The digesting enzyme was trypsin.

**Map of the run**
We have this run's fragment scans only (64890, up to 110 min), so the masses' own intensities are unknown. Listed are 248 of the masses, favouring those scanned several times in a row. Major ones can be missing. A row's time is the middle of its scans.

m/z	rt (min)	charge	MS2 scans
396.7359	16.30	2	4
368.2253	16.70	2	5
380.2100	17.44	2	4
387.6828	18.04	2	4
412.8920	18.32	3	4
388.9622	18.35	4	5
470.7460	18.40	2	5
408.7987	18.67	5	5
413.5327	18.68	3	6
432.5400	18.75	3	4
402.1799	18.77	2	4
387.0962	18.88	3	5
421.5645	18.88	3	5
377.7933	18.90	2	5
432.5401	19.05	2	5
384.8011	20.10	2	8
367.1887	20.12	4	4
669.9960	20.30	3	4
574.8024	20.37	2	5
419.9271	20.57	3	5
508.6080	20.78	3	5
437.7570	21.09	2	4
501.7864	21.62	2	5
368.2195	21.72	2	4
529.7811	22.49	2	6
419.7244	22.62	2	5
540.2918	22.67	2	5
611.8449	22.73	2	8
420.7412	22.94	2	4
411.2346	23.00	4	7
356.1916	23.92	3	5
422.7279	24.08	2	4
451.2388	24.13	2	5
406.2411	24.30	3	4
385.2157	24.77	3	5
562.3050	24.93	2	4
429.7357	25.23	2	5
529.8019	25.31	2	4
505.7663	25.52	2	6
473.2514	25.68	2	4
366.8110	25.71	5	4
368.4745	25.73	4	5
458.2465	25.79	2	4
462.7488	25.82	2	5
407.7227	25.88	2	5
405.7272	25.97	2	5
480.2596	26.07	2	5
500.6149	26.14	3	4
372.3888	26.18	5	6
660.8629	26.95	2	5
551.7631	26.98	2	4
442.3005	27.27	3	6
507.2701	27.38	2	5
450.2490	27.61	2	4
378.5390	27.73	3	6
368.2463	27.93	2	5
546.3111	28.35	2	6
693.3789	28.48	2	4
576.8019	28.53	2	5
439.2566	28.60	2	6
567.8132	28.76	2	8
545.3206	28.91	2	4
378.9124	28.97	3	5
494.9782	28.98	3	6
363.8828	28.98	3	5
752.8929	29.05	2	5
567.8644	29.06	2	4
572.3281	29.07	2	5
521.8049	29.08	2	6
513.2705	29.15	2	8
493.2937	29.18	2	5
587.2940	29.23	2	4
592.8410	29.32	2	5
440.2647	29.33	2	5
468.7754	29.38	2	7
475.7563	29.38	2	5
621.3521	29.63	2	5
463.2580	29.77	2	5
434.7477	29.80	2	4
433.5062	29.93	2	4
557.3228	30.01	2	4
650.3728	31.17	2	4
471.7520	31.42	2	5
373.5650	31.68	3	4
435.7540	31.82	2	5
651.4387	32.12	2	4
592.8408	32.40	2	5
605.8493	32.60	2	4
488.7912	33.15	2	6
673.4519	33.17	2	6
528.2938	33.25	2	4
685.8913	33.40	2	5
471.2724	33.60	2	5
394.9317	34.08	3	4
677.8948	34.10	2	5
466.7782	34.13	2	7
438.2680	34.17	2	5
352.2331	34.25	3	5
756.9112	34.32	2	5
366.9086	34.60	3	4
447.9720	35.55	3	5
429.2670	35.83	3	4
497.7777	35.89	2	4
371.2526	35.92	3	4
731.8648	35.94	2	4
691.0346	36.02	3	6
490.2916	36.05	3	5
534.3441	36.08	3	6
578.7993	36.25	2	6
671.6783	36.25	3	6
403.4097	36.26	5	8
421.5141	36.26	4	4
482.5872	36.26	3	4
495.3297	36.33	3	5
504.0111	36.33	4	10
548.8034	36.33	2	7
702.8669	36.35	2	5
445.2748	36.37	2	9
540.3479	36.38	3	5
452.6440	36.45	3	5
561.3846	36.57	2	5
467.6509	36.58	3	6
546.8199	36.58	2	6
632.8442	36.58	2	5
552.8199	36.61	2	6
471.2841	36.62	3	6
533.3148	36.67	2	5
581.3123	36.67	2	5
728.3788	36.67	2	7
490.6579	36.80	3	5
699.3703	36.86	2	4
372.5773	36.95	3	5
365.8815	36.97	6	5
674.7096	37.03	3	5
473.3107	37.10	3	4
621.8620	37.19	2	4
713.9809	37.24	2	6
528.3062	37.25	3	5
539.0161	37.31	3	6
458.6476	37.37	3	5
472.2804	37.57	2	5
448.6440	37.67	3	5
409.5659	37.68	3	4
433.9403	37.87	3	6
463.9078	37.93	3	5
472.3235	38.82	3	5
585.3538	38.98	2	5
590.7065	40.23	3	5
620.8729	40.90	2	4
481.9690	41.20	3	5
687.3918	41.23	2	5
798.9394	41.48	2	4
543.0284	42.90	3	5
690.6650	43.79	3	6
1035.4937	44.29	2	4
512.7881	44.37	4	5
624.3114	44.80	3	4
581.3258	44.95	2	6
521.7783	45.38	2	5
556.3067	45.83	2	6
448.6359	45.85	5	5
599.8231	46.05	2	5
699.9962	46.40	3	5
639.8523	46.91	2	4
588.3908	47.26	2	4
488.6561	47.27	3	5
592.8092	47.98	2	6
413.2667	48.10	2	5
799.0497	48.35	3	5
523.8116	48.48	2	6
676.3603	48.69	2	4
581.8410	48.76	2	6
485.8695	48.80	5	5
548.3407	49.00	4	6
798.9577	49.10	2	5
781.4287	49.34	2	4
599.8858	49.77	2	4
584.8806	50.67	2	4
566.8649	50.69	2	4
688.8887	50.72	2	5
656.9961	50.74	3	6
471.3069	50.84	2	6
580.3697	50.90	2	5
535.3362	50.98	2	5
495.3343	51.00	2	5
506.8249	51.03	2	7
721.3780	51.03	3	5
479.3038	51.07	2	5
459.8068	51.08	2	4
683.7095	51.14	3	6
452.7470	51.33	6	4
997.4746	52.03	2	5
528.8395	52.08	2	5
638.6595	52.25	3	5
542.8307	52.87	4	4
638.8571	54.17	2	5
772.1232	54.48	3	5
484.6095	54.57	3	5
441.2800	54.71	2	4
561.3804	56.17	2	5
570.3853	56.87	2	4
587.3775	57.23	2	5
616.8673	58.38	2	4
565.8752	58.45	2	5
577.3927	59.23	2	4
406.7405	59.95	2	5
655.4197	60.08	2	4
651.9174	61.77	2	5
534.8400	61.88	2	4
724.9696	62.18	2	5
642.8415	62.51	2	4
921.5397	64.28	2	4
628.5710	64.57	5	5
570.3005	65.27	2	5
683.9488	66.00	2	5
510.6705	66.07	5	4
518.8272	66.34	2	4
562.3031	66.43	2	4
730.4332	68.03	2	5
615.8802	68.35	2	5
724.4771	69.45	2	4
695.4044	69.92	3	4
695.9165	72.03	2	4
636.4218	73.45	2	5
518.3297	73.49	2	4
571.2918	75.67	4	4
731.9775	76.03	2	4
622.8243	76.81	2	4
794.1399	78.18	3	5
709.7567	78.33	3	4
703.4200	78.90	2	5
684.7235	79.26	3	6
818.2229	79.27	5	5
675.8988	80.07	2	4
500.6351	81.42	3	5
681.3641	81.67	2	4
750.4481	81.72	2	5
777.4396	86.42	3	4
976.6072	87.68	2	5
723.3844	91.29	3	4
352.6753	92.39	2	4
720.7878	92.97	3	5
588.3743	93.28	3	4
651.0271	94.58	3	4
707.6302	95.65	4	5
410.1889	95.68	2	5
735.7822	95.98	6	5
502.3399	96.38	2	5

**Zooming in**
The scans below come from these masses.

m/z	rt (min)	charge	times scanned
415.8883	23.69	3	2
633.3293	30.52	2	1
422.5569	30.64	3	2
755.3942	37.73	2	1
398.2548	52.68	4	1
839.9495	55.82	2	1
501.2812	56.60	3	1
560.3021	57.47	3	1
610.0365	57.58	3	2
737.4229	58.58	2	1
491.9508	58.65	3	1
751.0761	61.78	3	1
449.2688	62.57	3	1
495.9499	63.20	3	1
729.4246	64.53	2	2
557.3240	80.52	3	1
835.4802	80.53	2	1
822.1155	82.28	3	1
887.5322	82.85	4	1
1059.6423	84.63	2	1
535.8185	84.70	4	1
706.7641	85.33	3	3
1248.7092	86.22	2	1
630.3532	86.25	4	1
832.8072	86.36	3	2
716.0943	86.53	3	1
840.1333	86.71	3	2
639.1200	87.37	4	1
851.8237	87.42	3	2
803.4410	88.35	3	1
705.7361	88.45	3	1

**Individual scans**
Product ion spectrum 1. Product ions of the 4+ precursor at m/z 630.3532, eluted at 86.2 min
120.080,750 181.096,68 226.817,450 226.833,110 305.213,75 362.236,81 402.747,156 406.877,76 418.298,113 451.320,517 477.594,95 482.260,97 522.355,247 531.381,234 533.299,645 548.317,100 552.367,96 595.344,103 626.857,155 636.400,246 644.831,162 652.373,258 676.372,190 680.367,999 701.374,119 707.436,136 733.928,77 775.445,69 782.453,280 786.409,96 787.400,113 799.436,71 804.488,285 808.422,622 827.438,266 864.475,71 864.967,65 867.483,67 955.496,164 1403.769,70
Candidates:
#1 (tmtpro)-GGNFFQPTILVDVPANAK(tmtpro) with a sodium ion in place of a proton (+21.982 Da) (unlocalised) (very likely)
Peak identities:
  680.37 b4
  120.08 immonium F
  533.30 b3
  451.32 y1
  804.49 y5
  782.45 y12++
  827.44 b5
  652.37 a4
  522.36 y2
  636.40 y3
  955.50 b6
  402.75 y5++
  626.86 y9++
  707.44 y4
  362.24 b1
  733.93 y11++
  305.21 cleaved tag
  799.44 a5

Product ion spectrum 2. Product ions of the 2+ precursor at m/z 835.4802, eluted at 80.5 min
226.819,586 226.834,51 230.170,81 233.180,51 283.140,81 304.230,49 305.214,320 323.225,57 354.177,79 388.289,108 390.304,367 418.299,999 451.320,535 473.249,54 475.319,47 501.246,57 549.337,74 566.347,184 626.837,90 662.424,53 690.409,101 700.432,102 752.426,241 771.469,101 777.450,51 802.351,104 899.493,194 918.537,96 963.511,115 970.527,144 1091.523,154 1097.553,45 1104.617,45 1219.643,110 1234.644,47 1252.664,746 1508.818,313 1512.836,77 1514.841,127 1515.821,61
Candidates:
#1 (tmtpro)-LPGQAFWDK(tmtpro) (near certain)
Peak identities:
  418.30 b1
  1252.66 y8
  451.32 y1
  390.30 a1
  305.21 cleaved tag
  752.43 y3
  899.49 y4
  566.35 y2
  970.53 y5
  1219.64 b8
  700.43 b4
  771.47 b5
  918.54 b6
  626.84 y8++
  283.14 PGQ internal
  354.18 PGQA internal
  501.25 PGQAF internal
  1234.64 y8-H2O
  1104.62 b7

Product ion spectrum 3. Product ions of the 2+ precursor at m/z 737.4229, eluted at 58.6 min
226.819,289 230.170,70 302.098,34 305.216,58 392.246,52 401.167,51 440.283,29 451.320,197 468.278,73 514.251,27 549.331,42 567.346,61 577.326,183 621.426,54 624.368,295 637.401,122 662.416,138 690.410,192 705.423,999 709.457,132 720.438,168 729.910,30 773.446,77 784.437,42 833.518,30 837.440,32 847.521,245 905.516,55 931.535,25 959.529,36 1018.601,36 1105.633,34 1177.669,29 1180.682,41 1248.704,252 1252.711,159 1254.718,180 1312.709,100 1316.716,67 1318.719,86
Candidates:
#1 (tmtpro)-SGQIM(ox)WK(tmtpro) (near certain)
Peak identities:
  705.42 precursor-CH4SO++
  451.32 y1
  690.41 b4
  577.33 b3
  720.44 y3-CH4SO
  662.42 a4
  637.40 y2
  773.45 b5-CH4SO
  305.22 cleaved tag
  392.25 b1
  549.33 a3
  784.44 y3
  1018.60 y6-CH4SO
  959.53 b6-CH4SO
  837.44 b5
  833.52 y4-CH4SO

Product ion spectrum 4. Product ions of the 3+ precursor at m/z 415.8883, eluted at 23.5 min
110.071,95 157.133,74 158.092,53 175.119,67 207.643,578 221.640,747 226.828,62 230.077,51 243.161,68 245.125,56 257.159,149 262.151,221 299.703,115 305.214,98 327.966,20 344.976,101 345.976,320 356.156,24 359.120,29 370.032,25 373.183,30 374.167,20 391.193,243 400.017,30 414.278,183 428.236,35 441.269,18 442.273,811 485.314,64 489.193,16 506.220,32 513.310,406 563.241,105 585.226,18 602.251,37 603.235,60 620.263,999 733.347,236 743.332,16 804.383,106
Candidates:
#1 (tmtpro)-HAIGGDESR (near certain)
Peak identities:
  620.26 y6
  442.27 b1
  221.64 b1++
  513.31 b2
  391.19 y3
  733.35 y7
  262.15 y2
  414.28 a1
  257.16 b2++
  804.38 y8
  563.24 y5
  305.21 cleaved tag
  110.07 immonium H
  175.12 y1
  485.31 a2
  603.24 y6-NH3
  245.13 y2-NH3
  158.09 y1-NH3
  230.08 GGD internal
  602.25 y6-H2O
  428.24 b6++
  506.22 y4
  373.18 y3-H2O
  359.12 GGDE internal
  374.17 y3-NH3
  489.19 y4-NH3

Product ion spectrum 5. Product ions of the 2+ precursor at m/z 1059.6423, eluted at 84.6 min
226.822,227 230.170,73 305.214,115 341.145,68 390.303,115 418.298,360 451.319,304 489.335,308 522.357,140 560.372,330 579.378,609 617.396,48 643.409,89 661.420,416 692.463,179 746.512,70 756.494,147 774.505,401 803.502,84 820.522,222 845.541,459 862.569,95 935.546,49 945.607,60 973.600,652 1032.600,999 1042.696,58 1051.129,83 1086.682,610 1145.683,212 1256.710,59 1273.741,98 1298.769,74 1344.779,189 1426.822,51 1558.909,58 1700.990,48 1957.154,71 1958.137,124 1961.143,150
Candidates:
#1 (tmtpro)-LAATIAQLPDQIGAK(tmtpro) (near certain)
Peak identities:
  1032.60 y7
  973.60 b7
  1086.68 b8
  579.38 y3
  845.54 b6
  661.42 b4
  774.51 b5
  418.30 b1
  560.37 b3
  489.34 b2
  451.32 y1
  820.52 y5
  1145.68 y8
  1344.78 y10
  692.46 y4
  756.49 b5-H2O
  522.36 y2
  390.30 a1
  305.21 cleaved tag
  1273.74 y9
  643.41 b4-H2O
  1051.13 precursor-NH3++
  1298.77 b10
  746.51 a5
  341.15 PDQ internal
  945.61 a7
  1256.71 y9-NH3
  1558.91 y12
  1426.82 b11
  935.55 y6
  1700.99 y14

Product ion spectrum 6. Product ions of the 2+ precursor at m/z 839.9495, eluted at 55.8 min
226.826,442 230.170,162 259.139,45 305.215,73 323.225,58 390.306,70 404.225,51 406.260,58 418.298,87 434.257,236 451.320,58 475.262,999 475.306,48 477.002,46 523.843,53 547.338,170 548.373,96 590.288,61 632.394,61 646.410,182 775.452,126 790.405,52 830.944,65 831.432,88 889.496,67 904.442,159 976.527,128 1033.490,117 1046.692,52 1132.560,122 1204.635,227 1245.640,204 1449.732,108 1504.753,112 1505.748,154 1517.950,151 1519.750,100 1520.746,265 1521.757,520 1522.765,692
Candidates:
#1 (tmtpro)-ELVENSIDAGATR (toss-up)
#2 (tmtpro)-ELVENSLDAGATR (toss-up)
Leucine and isoleucine cannot be told apart here.
Peak identities for the first candidate:
  475.26 y5
  434.26 b1
  1204.64 b8
  1245.64 y12
  646.41 b3
  547.34 b2
  904.44 y9
  976.53 b6
  775.45 b4
  1132.56 y11
  1033.49 y10
  831.43 precursor-NH3++
  305.22 cleaved tag
  889.50 b5
  830.94 precursor-H2O++
  590.29 y6
  406.26 a1
  790.41 y8
  404.23 y4
  259.14 y2-NH3

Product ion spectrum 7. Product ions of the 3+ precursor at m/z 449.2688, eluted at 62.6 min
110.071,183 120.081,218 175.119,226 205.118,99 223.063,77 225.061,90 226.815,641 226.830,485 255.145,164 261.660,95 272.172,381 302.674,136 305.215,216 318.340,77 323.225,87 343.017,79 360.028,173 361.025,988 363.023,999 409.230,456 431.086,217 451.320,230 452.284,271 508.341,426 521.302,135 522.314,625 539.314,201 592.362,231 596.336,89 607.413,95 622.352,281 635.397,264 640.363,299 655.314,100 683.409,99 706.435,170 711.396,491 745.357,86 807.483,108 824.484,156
Candidates:
#1 (tmtpro)-FSTALLHPR (near certain)
Peak identities:
  522.31 y4
  711.40 b4
  409.23 y3
  272.17 y2
  640.36 b3
  622.35 b3-H2O
  452.28 b1
  635.40 y5
  175.12 y1
  120.08 immonium F
  305.22 cleaved tag
  539.31 b2
  110.07 immonium H
  706.44 y6
  255.15 y2-NH3
  824.48 b5
  521.30 b2-H2O
  807.48 y7
  205.12 y3++
  683.41 a4
  261.66 y4++

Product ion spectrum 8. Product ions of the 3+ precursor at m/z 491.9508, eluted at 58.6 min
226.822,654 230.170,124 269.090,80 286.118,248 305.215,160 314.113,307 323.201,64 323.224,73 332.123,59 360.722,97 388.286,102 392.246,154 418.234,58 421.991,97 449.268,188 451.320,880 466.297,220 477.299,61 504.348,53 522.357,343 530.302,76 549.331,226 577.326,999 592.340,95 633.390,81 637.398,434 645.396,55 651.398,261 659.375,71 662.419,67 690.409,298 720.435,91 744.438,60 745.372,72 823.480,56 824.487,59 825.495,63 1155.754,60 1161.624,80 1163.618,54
The same neutral mass as scan 3, in a different charge state and at about the same time. Shared peaks include scan 3's b1, b3, b4, y1 and y2.
Candidates:
#1 (tmtpro)-SGQIM(ox)WK(tmtpro) (near certain)
Peak identities:
  577.33 b3
  451.32 y1
  637.40 y2
  690.41 b4
  549.33 a3
  449.27 b2
  305.22 cleaved tag
  392.25 b1
  720.44 y3-CH4SO
  662.42 a4

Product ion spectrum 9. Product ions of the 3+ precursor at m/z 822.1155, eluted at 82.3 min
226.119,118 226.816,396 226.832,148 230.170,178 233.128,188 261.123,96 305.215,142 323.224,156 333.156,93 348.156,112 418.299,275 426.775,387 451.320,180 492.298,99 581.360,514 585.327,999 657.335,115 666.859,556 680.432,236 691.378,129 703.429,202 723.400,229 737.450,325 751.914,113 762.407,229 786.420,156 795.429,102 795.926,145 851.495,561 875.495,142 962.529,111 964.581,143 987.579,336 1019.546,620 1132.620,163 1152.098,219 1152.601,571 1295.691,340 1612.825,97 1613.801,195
Candidates:
#1 (tmtpro)-K(tmtpro)DMADYIGSLASTSLQR (near certain)
Peak identities:
  585.33 b5++
  1019.55 y10
  666.86 b6++
  426.78 b2++
  1295.69 y12
  723.40 b7++
  762.41 y7
  1132.62 y11
  786.42 b9-H2O++
  795.93 b9++ 13C
  305.22 cleaved tag
  875.50 y8
  691.38 y6
  751.91 b8++
  962.53 y9
  795.43 b9++
  492.30 b3++
  1612.83 y15

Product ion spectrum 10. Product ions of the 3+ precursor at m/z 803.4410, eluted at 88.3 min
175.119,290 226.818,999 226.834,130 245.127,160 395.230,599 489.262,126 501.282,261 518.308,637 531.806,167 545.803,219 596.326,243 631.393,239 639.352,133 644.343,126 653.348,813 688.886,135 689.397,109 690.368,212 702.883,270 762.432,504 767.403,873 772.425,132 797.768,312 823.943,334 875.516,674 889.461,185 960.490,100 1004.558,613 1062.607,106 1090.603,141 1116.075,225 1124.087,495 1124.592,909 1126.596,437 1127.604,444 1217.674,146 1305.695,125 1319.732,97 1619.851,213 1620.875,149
Candidates:
#1 (tmtpro)-VRNDMGLTNVEIMIPFVR (near certain)
Peak identities:
  767.40 b11++
  653.35 b9++
  875.52 y7
  518.31 y4
  1004.56 y8
  395.23 b4++
  762.43 y6
  823.94 b12++
  797.77 precursor-NH3+++
  175.12 y1
  702.88 b10++
  501.28 y4-NH3
  596.33 b8++
  631.39 y5
  545.80 b7++
  1619.85 y14
  889.46 b13++
  245.13 PF internal
  1217.67 y10
  1090.60 b7
  772.43 b4-NH3
  644.34 b9-H2O++
  489.26 b6++
  1305.70 b9
  1062.61 a7
  960.49 b6-NH3

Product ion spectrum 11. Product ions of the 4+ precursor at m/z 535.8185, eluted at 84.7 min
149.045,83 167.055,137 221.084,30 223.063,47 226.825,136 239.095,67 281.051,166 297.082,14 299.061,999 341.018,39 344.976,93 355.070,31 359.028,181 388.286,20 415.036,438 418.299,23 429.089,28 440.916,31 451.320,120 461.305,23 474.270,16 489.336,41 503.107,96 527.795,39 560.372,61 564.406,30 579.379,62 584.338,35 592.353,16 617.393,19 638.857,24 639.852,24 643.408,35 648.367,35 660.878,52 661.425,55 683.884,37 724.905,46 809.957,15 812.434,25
Compared with scan 5, the neutral mass is about 21.97 Da heavier. Shared peaks include scan 5's b1, b2, b3, b4, y1 and y3.
Candidates:
#1 (tmtpro)-LAATIAQLPDQIGAK(tmtpro) + a sodium ion in place of a proton (+21.982 Da) (site open) (very likely)
Peak identities:
  451.32 y1
  579.38 y3
  560.37 b3
  661.43 b4
  489.34 b2
  527.80 y7++
  683.88 y10++
  584.34 y8++
  643.41 b4-H2O
  648.37 y9++
  639.85 y9-NH3++
  418.30 b1

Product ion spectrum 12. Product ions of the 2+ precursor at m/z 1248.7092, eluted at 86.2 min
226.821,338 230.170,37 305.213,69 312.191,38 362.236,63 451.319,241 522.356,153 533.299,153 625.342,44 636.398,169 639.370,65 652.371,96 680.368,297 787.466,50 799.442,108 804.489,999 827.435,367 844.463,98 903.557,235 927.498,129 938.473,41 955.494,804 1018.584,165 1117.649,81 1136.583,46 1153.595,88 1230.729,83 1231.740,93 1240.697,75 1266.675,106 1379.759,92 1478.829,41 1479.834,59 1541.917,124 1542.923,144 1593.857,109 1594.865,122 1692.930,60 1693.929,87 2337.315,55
Relative to scan 1, the neutral mass is about 21.98 Da lighter. The peaks in common include scan 1's b3, b4, b5, b6, y1, y2, y3 and y5.
Candidates:
#1 (tmtpro)-GGNFFQPTILVDVPANAK(tmtpro) (near certain)
Peak identities:
  804.49 y5
  955.49 b6
  827.44 b5
  680.37 b4
  451.32 y1
  903.56 y6
  636.40 y3
  1018.58 y7
  522.36 y2
  533.30 b3
  1542.92 y12 13C
  927.50 a6
  1541.92 y12
  1594.87 b12 13C
  1593.86 b12
  799.44 a5
  1266.68 b9
  652.37 a4
  1231.74 y9 13C
  1379.76 b10
  1153.60 b8
  1693.93 b13 13C
  1230.73 y9
  1117.65 y8
  305.21 cleaved tag
  639.37 PTILVD internal
  362.24 b1
  1692.93 b13
  1479.83 b11 13C
  787.47 y5-NH3
  938.47 b6-NH3
  1478.83 b11
  312.19 PTI internal

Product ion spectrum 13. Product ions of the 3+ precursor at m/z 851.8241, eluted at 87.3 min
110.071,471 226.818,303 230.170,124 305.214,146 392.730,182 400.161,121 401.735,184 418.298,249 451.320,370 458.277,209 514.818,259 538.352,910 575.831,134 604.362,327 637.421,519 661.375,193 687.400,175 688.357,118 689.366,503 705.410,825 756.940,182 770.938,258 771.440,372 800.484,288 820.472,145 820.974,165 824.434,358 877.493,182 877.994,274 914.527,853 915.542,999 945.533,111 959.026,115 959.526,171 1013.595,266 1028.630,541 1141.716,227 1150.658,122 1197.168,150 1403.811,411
Candidates:
#1 (tmtpro)-LGETPILIFDHVNYVSK(tmtpro) (near certain)
Peak identities:
  915.54 b6
  538.35 y2
  914.53 y5
  705.41 b4
  1028.63 b7
  637.42 y3
  110.07 immonium H
  1403.81 b10
  771.44 b11++ 13C
  451.32 y1
  604.36 b3
  800.48 y4
  877.99 b13++ 13C
  1013.60 y6
  770.94 b11++
  418.30 b1
  1141.72 b8
  877.49 b13++
  687.40 b4-H2O
  959.53 b14++ 13C
  820.97 b12++ 13C
  305.21 cleaved tag
  820.47 b12++
  575.83 y7++
  1150.66 y7
  400.16 FDH internal
  959.03 b14++

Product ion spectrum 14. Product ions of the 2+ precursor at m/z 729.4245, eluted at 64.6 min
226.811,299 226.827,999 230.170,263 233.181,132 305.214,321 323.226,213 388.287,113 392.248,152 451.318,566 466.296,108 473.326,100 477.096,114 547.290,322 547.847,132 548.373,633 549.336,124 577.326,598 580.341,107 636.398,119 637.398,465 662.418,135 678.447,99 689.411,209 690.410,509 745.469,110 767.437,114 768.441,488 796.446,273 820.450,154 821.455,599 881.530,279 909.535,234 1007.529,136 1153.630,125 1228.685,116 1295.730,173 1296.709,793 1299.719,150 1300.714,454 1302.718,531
Compared with scan 8, the neutral mass is about 16.00 Da lighter. The peaks in common include that scan's b1, b3, b4, y1 and y2.
Candidates:
#1 (tmtpro)-SGQIMWK(tmtpro) (near certain)
Peak identities:
  821.46 b5
  577.33 b3
  451.32 y1
  690.41 b4
  768.44 y3
  637.40 y2
  305.21 cleaved tag
  881.53 y4
  392.25 b1
  1007.53 b6
  662.42 a4
  549.34 a3

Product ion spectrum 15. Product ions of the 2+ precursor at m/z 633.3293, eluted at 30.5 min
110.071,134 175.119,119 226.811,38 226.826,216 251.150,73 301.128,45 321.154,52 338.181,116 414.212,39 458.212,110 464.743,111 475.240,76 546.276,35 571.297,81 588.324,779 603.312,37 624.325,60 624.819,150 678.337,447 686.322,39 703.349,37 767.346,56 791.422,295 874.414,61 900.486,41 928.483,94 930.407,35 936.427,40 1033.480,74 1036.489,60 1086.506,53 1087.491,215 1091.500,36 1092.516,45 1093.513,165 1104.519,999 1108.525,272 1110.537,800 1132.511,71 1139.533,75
Candidates:
#1 (tmtpro)-SGNDLHYR (near certain)
Peak identities:
  588.32 y4
  678.34 b4
  791.42 b5
  624.82 precursor-NH3++
  110.07 immonium H
  175.12 y1
  338.18 y2
  464.74 b6++
  458.21 y3-NH3
  928.48 b6
  571.30 y4-NH3
  475.24 y3
  251.15 LH internal
  874.41 y7
  624.33 precursor-H2O++
  321.15 y2-NH3
  301.13 HY internal
  900.49 a6
  414.21 LHY internal
  686.32 y5-NH3
  703.35 y5
  546.28 b7++

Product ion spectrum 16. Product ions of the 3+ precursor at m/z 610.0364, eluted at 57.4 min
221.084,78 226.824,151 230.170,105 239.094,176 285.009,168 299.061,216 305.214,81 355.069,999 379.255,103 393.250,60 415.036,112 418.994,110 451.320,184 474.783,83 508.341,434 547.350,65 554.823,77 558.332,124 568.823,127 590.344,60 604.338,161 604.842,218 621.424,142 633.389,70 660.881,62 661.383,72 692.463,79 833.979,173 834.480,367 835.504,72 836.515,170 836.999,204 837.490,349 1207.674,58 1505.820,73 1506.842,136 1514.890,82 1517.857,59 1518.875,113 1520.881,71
Candidates:
#1 (tmtpro)-RNPLYSTAIGK(tmtpro) (near certain)
Peak identities:
  508.34 y2
  604.84 b8++ 13C
  451.32 y1
  604.34 b8++
  621.42 y3
  568.82 b7++
  558.33 b2-NH3
  474.78 b5++
  305.21 cleaved tag
  692.46 y4
  661.38 b9++ 13C
  660.88 b9++
  393.25 b4++
  1207.67 b8

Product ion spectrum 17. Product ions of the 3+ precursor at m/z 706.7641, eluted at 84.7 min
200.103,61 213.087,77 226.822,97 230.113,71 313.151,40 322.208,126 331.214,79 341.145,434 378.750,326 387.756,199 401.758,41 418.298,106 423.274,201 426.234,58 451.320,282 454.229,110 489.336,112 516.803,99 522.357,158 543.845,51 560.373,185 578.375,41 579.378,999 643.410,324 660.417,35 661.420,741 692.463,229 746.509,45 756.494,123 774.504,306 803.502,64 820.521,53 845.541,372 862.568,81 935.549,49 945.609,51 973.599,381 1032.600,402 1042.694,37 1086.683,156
The same neutral mass as scan 5, at another charge and at about the same time. Recurring here: that scan's b8, y1, y2, y3, y4, y5, y6 and y7.
Candidates:
#1 (tmtpro)-LAATIAQLPDQIGAK(tmtpro) (near certain)
Peak identities:
  579.38 y3
  661.42 b4
  341.15 PDQ internal
  1032.60 y7
  973.60 b7
  845.54 b6
  643.41 b4-H2O
  774.50 b5
  451.32 y1
  692.46 y4
  560.37 b3
  522.36 y2
  1086.68 b8
  756.49 b5-H2O
  489.34 b2
  454.23 QLPD internal
  418.30 b1
  516.80 y7++
  213.09 PD internal
  803.50 y5-NH3
  200.10 AQ internal
  820.52 y5
  945.61 a7
  935.55 y6
  746.51 a5

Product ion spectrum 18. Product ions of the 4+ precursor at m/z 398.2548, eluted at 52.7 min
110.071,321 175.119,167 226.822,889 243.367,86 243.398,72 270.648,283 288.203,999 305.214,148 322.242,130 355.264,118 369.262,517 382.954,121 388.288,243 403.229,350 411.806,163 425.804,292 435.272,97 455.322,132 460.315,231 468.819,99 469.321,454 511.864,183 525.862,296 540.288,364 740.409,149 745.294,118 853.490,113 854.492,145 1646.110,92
Candidates:
#1 (tmtpro)-K(tmtpro)ISLHDLR (near certain)
Peak identities:
  288.20 y2
  369.26 b1++
  469.32 b3++
  540.29 y4
  403.23 y3
  110.07 immonium H
  525.86 b4++
  425.80 b2++
  270.65 y4++
  460.32 b3-H2O++
  175.12 y1
  740.41 y6
  305.21 cleaved tag
  853.49 y7

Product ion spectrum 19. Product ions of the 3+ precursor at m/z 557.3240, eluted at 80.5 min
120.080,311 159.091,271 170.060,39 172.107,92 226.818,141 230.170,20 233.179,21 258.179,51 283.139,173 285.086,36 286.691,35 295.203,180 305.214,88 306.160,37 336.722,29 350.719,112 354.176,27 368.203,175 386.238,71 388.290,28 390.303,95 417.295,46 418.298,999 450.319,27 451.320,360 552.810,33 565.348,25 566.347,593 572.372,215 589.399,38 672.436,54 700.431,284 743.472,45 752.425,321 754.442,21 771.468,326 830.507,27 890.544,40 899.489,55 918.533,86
Same neutral mass as scan 2, at another charge and at about the same time. The peaks in common include that scan's b1, b4, b5, b6, y1, y2, y3 and y4.
Candidates:
#1 (tmtpro)-LPGQAFWDK(tmtpro) (near certain)
Peak identities:
  418.30 b1
  566.35 y2
  451.32 y1
  771.47 b5
  752.43 y3
  120.08 immonium F
  700.43 b4
  159.09 immonium W
  572.37 b3
  368.20 y3-NH3++
  283.14 PGQ internal
  390.30 a1
  305.21 cleaved tag
  918.53 b6
  899.49 y4
  672.44 a4
  743.47 a5
  890.54 a6
  354.18 PGQA internal
  754.44 b5-NH3

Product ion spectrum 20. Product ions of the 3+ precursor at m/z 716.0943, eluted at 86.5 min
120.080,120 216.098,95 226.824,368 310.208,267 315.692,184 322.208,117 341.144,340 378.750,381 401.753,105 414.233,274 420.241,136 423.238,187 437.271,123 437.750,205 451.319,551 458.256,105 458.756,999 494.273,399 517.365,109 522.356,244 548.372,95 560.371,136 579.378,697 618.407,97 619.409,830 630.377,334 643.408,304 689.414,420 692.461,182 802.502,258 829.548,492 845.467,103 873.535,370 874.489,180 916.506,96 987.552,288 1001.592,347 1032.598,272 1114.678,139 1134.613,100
Against scan 17, this peptide measures about 27.99 Da heavier. Recurring here: that scan's b3, y1, y2, y3, y4 and y7. Shifted by that mass: scan 17's b4 to 689.41, b5 to 802.50, b6 to 873.54, b7 to 1001.59, b8 to 1114.68.
Candidates:
#1 (tmtpro)-LAAT(fo)IAQLPDQIGAK(tmtpro) (very likely)
Peak identities:
  579.38 y3
  451.32 y1
  689.41 b4
  873.54 b6
  1001.59 b7
  341.14 PDQ internal
  1032.60 y7
  802.50 b5
  522.36 y2
  692.46 y4
  1114.68 b8
  560.37 b3

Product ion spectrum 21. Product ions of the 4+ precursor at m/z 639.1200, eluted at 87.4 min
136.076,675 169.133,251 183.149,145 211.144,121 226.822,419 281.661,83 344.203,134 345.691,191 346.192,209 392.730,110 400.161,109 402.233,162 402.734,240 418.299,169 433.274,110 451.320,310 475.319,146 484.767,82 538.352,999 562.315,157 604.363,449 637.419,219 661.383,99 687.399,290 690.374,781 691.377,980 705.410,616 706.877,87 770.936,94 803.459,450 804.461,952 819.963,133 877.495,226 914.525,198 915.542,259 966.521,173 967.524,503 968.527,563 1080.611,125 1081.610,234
The same neutral mass as scan 13, at another charge and at about the same time. The peaks in common include that scan's b4, b6, b11++, b13++, y1, y2, y3 and y5.
Candidates:
#1 (tmtpro)-LGETPILIFDHVNYVSK(tmtpro) (near certain)
Peak identities:
  538.35 y2
  136.08 immonium Y
  705.41 b4
  604.36 b3
  451.32 y1
  687.40 b4-H2O
  915.54 b6
  877.50 b13++
  637.42 y3
  914.53 y5
  418.30 b1
  475.32 b2
  819.96 y11++
  400.16 FDH internal
  770.94 b11++
  706.88 y9++

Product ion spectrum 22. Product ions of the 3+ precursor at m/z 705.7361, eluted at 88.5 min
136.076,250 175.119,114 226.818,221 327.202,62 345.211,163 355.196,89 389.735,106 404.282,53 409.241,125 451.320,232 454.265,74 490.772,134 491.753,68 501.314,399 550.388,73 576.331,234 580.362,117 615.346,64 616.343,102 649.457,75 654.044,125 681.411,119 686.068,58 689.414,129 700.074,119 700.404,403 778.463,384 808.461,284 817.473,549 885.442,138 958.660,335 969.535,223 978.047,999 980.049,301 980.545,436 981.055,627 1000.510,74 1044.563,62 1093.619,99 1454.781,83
Candidates:
#1 (tmtpro)-VGDLQYLLMPTEK(tmtpro) (near certain)
Peak identities:
  817.47 b5
  980.55 b6
  778.46 y4
  136.08 immonium Y
  576.33 b3
  451.32 y1
  689.41 b4
  681.41 y3
  580.36 y2
  389.74 y4++
  1093.62 b7
  404.28 b1

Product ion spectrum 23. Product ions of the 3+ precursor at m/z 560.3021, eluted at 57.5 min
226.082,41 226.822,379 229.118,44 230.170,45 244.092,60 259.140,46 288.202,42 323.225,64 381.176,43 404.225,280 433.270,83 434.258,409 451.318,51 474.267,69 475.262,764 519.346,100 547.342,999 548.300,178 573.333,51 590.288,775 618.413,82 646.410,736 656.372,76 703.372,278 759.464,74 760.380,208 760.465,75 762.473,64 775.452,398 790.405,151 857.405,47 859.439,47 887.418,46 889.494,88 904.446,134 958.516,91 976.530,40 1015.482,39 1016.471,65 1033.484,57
Candidates:
#1 (tmtpro)-ELVENSIDAGATR (toss-up)
#2 (tmtpro)-ELVENSLDAGATR (toss-up)
Leucine and isoleucine cannot be told apart here.
Peak identities for the first candidate:
  547.34 b2
  590.29 y6
  475.26 y5
  646.41 b3
  434.26 b1
  775.45 b4
  404.23 y4
  703.37 y7
  790.41 y8
  904.45 y9
  519.35 a2
  958.52 b6-H2O
  889.49 b5
  618.41 a3
  1016.47 y10-NH3
  244.09 EN internal
  1033.48 y10
  259.14 y2-NH3
  887.42 y9-NH3
  229.12 VE internal
  226.08 EN-H2O internal
  976.53 b6
  1015.48 y10-H2O

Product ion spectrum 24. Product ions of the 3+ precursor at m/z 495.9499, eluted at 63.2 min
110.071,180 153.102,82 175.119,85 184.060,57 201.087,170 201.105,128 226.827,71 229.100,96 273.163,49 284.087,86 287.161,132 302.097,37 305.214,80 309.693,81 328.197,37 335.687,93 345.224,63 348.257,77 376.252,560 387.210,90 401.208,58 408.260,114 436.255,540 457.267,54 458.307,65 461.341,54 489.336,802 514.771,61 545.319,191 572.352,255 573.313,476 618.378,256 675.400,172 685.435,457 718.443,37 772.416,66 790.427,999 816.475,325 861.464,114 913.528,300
Candidates:
#1 (tmtpro)-MHPMLNIAVR (near certain)
Peak identities:
  436.26 b1
  573.31 b2
  685.44 y6
  816.48 y7
  913.53 y8
  572.35 y5
  545.32 a2
  110.07 immonium H
  287.16 b2++
  201.11 PM-CO internal
  408.26 a1
  229.10 PM internal
  335.69 b3++
  175.12 y1
  305.21 cleaved tag
  458.31 y4
  345.22 y3
  514.77 b6++
  401.21 b4++
  457.27 y8++
  328.20 y3-NH3

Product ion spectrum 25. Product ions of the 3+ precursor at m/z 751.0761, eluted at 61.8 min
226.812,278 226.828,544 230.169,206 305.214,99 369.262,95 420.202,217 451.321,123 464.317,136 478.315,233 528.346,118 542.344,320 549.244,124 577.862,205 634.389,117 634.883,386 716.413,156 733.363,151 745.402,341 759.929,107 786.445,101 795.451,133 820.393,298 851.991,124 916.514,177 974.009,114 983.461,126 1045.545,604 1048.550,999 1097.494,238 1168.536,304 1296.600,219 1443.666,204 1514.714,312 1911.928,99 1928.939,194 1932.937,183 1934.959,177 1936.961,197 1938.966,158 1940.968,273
Candidates:
#1 (tmtpro)-K(tmtpro)AFQANYSALEMNR (toss-up)
#2 (tmtpro)-K(tmtpro)AFQANYSAIEMNR (toss-up)
Leucine and isoleucine cannot be told apart here.
Peak identities for the first candidate:
  634.88 b6++
  745.40 precursor-NH3+++
  542.34 b4++
  1514.71 y13
  1168.54 y10
  820.39 y7
  1097.49 y9
  478.32 b3++
  1296.60 y11
  420.20 y3
  577.86 b5++
  1443.67 y12
  916.51 b11++
  716.41 b7++
  733.36 y6
  795.45 b9++
  983.46 y8
  549.24 y4
  851.99 b10++
  759.93 b8++
  786.45 b9-H2O++
  305.21 cleaved tag
  369.26 b1++

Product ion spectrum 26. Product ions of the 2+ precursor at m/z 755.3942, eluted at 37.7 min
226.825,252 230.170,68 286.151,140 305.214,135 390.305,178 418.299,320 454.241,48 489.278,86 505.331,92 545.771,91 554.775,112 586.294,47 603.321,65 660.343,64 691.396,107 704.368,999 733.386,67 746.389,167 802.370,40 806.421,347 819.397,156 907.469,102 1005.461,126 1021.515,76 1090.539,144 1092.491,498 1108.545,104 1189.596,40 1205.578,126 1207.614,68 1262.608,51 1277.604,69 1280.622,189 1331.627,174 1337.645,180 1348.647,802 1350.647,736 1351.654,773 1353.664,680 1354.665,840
Candidates:
#1 (tmtpro)-LSGEDTNSVQR (near certain)
Peak identities:
  704.37 y6
  1092.49 y10
  806.42 b5
  418.30 b1
  390.31 a1
  746.39 precursor-H2O++
  819.40 y7
  1090.54 b8-H2O
  286.15 y2-NH3
  305.21 cleaved tag
  1005.46 y9
  691.40 b4
  1108.55 b8
  907.47 b6
  505.33 b2
  489.28 y4
  1021.52 b7
  1207.61 b9
  603.32 y5
  586.29 y5-NH3
  1189.60 b9-H2O
  802.37 y7-NH3

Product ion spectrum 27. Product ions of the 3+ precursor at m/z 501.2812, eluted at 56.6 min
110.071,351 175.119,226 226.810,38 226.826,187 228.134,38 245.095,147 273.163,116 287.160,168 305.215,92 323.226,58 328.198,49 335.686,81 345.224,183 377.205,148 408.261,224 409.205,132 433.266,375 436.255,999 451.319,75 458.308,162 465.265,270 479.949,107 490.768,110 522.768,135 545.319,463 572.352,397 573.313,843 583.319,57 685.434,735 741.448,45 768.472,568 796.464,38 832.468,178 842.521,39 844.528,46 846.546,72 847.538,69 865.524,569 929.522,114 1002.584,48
Relative to scan 24, the neutral mass is about 15.99 Da heavier. The peaks in common include that scan's b2, b2++, b3++, y1, y3, y4, y5 and y6. Shifted by that mass, divided by the ion's charge: that scan's b4++ to 409.21, b6++ to 522.77, y7 to 832.47, y8 to 929.52, y8++ to 465.27.
Candidates:
#1 (tmtpro)-MHPM(ox)LNIAVR (near certain)
Peak identities:
  436.26 b1
  573.31 b2
  685.43 y6
  865.52 y8-CH4SO
  768.47 y7-CH4SO
  545.32 a2
  572.35 y5
  433.27 y8-CH4SO++
  110.07 immonium H
  465.27 y8++
  175.12 y1
  408.26 a1
  345.22 y3
  832.47 y7
  287.16 b2++
  458.31 y4
  245.10 PM(ox) internal
  522.77 b6++
  409.21 b4++
  929.52 y8
  479.95 precursor-CH4SO+++
  305.22 cleaved tag
  335.69 b3++
  328.20 y3-NH3
  1002.58 y9-CH4SO
  228.13 LN internal

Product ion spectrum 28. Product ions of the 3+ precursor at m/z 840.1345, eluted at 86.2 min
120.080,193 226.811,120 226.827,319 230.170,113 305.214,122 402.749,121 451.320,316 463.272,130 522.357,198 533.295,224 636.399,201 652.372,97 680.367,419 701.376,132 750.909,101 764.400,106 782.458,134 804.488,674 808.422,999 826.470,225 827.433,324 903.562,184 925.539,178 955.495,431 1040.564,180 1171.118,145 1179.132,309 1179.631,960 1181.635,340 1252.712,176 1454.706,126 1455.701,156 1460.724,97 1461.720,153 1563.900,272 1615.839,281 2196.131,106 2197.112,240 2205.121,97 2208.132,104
The same neutral mass as scan 1, at another charge and at about the same time. The peaks in common include scan 1's b5, b6, y1, y2, y3, y5, y5++ and y12++.
Candidates:
#1 (tmtpro)-GGNFFQPTILVDVPANAK(tmtpro), carrying a sodium ion in place of a proton (+21.982 Da) at an undetermined site (very likely)
Peak identities:
  804.49 y5
  955.50 b6
  680.37 b4
  827.43 b5
  451.32 y1
  1615.84 b12
  1563.90 y12
  533.30 b3
  636.40 y3
  522.36 y2
  120.08 immonium F
  903.56 y6
  1040.56 y7
  1252.71 y9
  782.46 y12++
  305.21 cleaved tag
  402.75 y5++
  652.37 a4

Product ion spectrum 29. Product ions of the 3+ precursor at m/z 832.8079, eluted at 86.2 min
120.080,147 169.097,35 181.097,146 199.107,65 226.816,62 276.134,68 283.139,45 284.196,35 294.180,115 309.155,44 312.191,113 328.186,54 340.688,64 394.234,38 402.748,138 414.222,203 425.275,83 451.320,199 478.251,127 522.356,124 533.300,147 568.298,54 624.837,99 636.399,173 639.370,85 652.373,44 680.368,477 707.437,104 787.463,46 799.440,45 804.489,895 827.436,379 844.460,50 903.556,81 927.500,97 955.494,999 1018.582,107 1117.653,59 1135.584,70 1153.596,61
The same neutral mass as scan 12, at another charge and at about the same time. Recurring here: that scan's b8, y1, y2, y3, y5, y6, y7 and y8.
Candidates:
#1 (tmtpro)-GGNFFQPTILVDVPANAK(tmtpro) (near certain)
Peak identities:
  955.49 b6
  804.49 y5
  680.37 b4
  827.44 b5
  451.32 y1
  636.40 y3
  120.08 immonium F
  533.30 b3
  181.10 PT-H2O internal
  402.75 y5++
  522.36 y2
  294.18 PTI-H2O internal
  312.19 PTI internal
  1018.58 y7
  707.44 y4
  927.50 a6
  639.37 PTILVD internal
  425.28 PTIL internal
  903.56 y6
  1135.58 b8-H2O
  276.13 FQ internal
  199.11 PT internal
  1153.60 b8
  1117.65 y8
  328.19 LVD internal
  787.46 y5-NH3
  799.44 a5
  283.14 PAN internal
  652.37 a4
  394.23 y5-NH3++
  169.10 PA internal

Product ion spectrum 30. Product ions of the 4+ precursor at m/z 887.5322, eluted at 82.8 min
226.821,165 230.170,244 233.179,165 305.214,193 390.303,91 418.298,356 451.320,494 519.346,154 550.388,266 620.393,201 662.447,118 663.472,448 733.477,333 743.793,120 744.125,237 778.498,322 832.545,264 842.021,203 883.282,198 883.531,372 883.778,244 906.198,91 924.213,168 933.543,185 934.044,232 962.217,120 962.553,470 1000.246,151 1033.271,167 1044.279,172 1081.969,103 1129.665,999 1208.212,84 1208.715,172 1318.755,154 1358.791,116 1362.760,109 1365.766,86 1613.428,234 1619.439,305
Candidates:
#1 (tmtpro)-LTTLVSNVADK(tmtpro)DTQEK(tmtpro)IDIVK(tmtpro) (near certain)
Peak identities:
  451.32 y1
  663.47 y3
  883.53 precursor-NH3++++ 13C
  418.30 b1
  733.48 b4
  778.50 y4
  550.39 y2
  832.55 b5
  883.78 precursor-NH3++++ 13C2
  744.13 y11+++ 13C
  934.04 b12++ 13C
  620.39 b3
  883.28 precursor-NH3++++
  305.21 cleaved tag
  933.54 b12++
  1208.72 y13++ 13C
  1318.76 b10
  519.35 b2
  962.22 b18+++
  743.79 y11+++
  662.45 y6++
  390.30 a1
  1208.21 y13++

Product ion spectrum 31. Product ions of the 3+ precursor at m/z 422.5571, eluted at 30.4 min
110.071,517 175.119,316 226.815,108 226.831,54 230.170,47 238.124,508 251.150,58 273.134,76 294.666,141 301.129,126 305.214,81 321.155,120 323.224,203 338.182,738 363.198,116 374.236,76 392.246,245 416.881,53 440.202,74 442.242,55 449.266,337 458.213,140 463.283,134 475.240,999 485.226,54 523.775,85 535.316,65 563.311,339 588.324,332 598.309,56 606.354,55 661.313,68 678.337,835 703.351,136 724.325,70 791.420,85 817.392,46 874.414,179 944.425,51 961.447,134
Same neutral mass as scan 15, in a different charge state and at about the same time. Recurring here: scan 15's b4, b5, y1, y2, y3, y4, y5 and y7.
Candidates:
#1 (tmtpro)-SGNDLHYR (near certain)
Peak identities:
  475.24 y3
  678.34 b4
  338.18 y2
  110.07 immonium H
  238.12 y3++
  563.31 b3
  449.27 b2
  588.32 y4
  175.12 y1
  392.25 b1
  874.41 y7
  294.67 y4++
  458.21 y3-NH3
  703.35 y5
  301.13 HY internal
  321.16 y2-NH3
  791.42 b5
  305.21 cleaved tag
  273.13 y6+++
  661.31 b4-NH3
  535.32 a3
  251.15 LH internal
  416.88 precursor-NH3+++
  817.39 y6

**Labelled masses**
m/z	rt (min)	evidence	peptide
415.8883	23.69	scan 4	(tmtpro)-HAIGGDESR
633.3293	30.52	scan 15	(tmtpro)-SGNDLHYR
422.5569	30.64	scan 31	(tmtpro)-SGNDLHYR
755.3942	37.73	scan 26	(tmtpro)-LSGEDTNSVQR
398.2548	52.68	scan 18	(tmtpro)-K(tmtpro)ISLHDLR
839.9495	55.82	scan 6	(tmtpro)-ELVENSIDAGATR (I or L uncertain)
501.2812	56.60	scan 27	(tmtpro)-MHPM(ox)LNIAVR
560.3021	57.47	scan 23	(tmtpro)-ELVENSIDAGATR (I or L uncertain)
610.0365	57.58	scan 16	(tmtpro)-RNPLYSTAIGK(tmtpro)
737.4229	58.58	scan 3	(tmtpro)-SGQIM(ox)WK(tmtpro)
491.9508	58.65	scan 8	(tmtpro)-SGQIM(ox)WK(tmtpro)
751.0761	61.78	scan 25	(tmtpro)-K(tmtpro)AFQANYSALEMNR (I or L uncertain)
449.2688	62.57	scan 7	(tmtpro)-FSTALLHPR
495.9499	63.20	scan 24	(tmtpro)-MHPMLNIAVR
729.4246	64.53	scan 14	(tmtpro)-SGQIMWK(tmtpro)
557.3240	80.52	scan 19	(tmtpro)-LPGQAFWDK(tmtpro)
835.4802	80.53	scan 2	(tmtpro)-LPGQAFWDK(tmtpro)
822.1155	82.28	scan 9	(tmtpro)-K(tmtpro)DMADYIGSLASTSLQR
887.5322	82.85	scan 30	(tmtpro)-LTTLVSNVADK(tmtpro)DTQEK(tmtpro)IDIVK(tmtpro)
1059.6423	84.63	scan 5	(tmtpro)-LAATIAQLPDQIGAK(tmtpro)
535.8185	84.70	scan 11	(tmtpro)-LAATIAQLPDQIGAK(tmtpro) + a sodium ion in place of a proton (+21.982 Da) (site open)
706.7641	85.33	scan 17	(tmtpro)-LAATIAQLPDQIGAK(tmtpro)
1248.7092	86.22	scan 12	(tmtpro)-GGNFFQPTILVDVPANAK(tmtpro)
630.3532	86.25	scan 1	(tmtpro)-GGNFFQPTILVDVPANAK(tmtpro) with a sodium ion in place of a proton (+21.982 Da); the site is not settled
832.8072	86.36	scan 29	(tmtpro)-GGNFFQPTILVDVPANAK(tmtpro)
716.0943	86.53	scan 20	(tmtpro)-LAAT(fo)IAQLPDQIGAK(tmtpro)
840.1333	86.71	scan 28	(tmtpro)-GGNFFQPTILVDVPANAK(tmtpro) plus a sodium ion in place of a proton (+21.982 Da), site not determined
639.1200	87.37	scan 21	(tmtpro)-LGETPILIFDHVNYVSK(tmtpro)
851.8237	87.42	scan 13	(tmtpro)-LGETPILIFDHVNYVSK(tmtpro)
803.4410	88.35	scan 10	(tmtpro)-VRNDMGLTNVEIMIPFVR
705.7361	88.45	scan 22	(tmtpro)-VGDLQYLLMPTEK(tmtpro)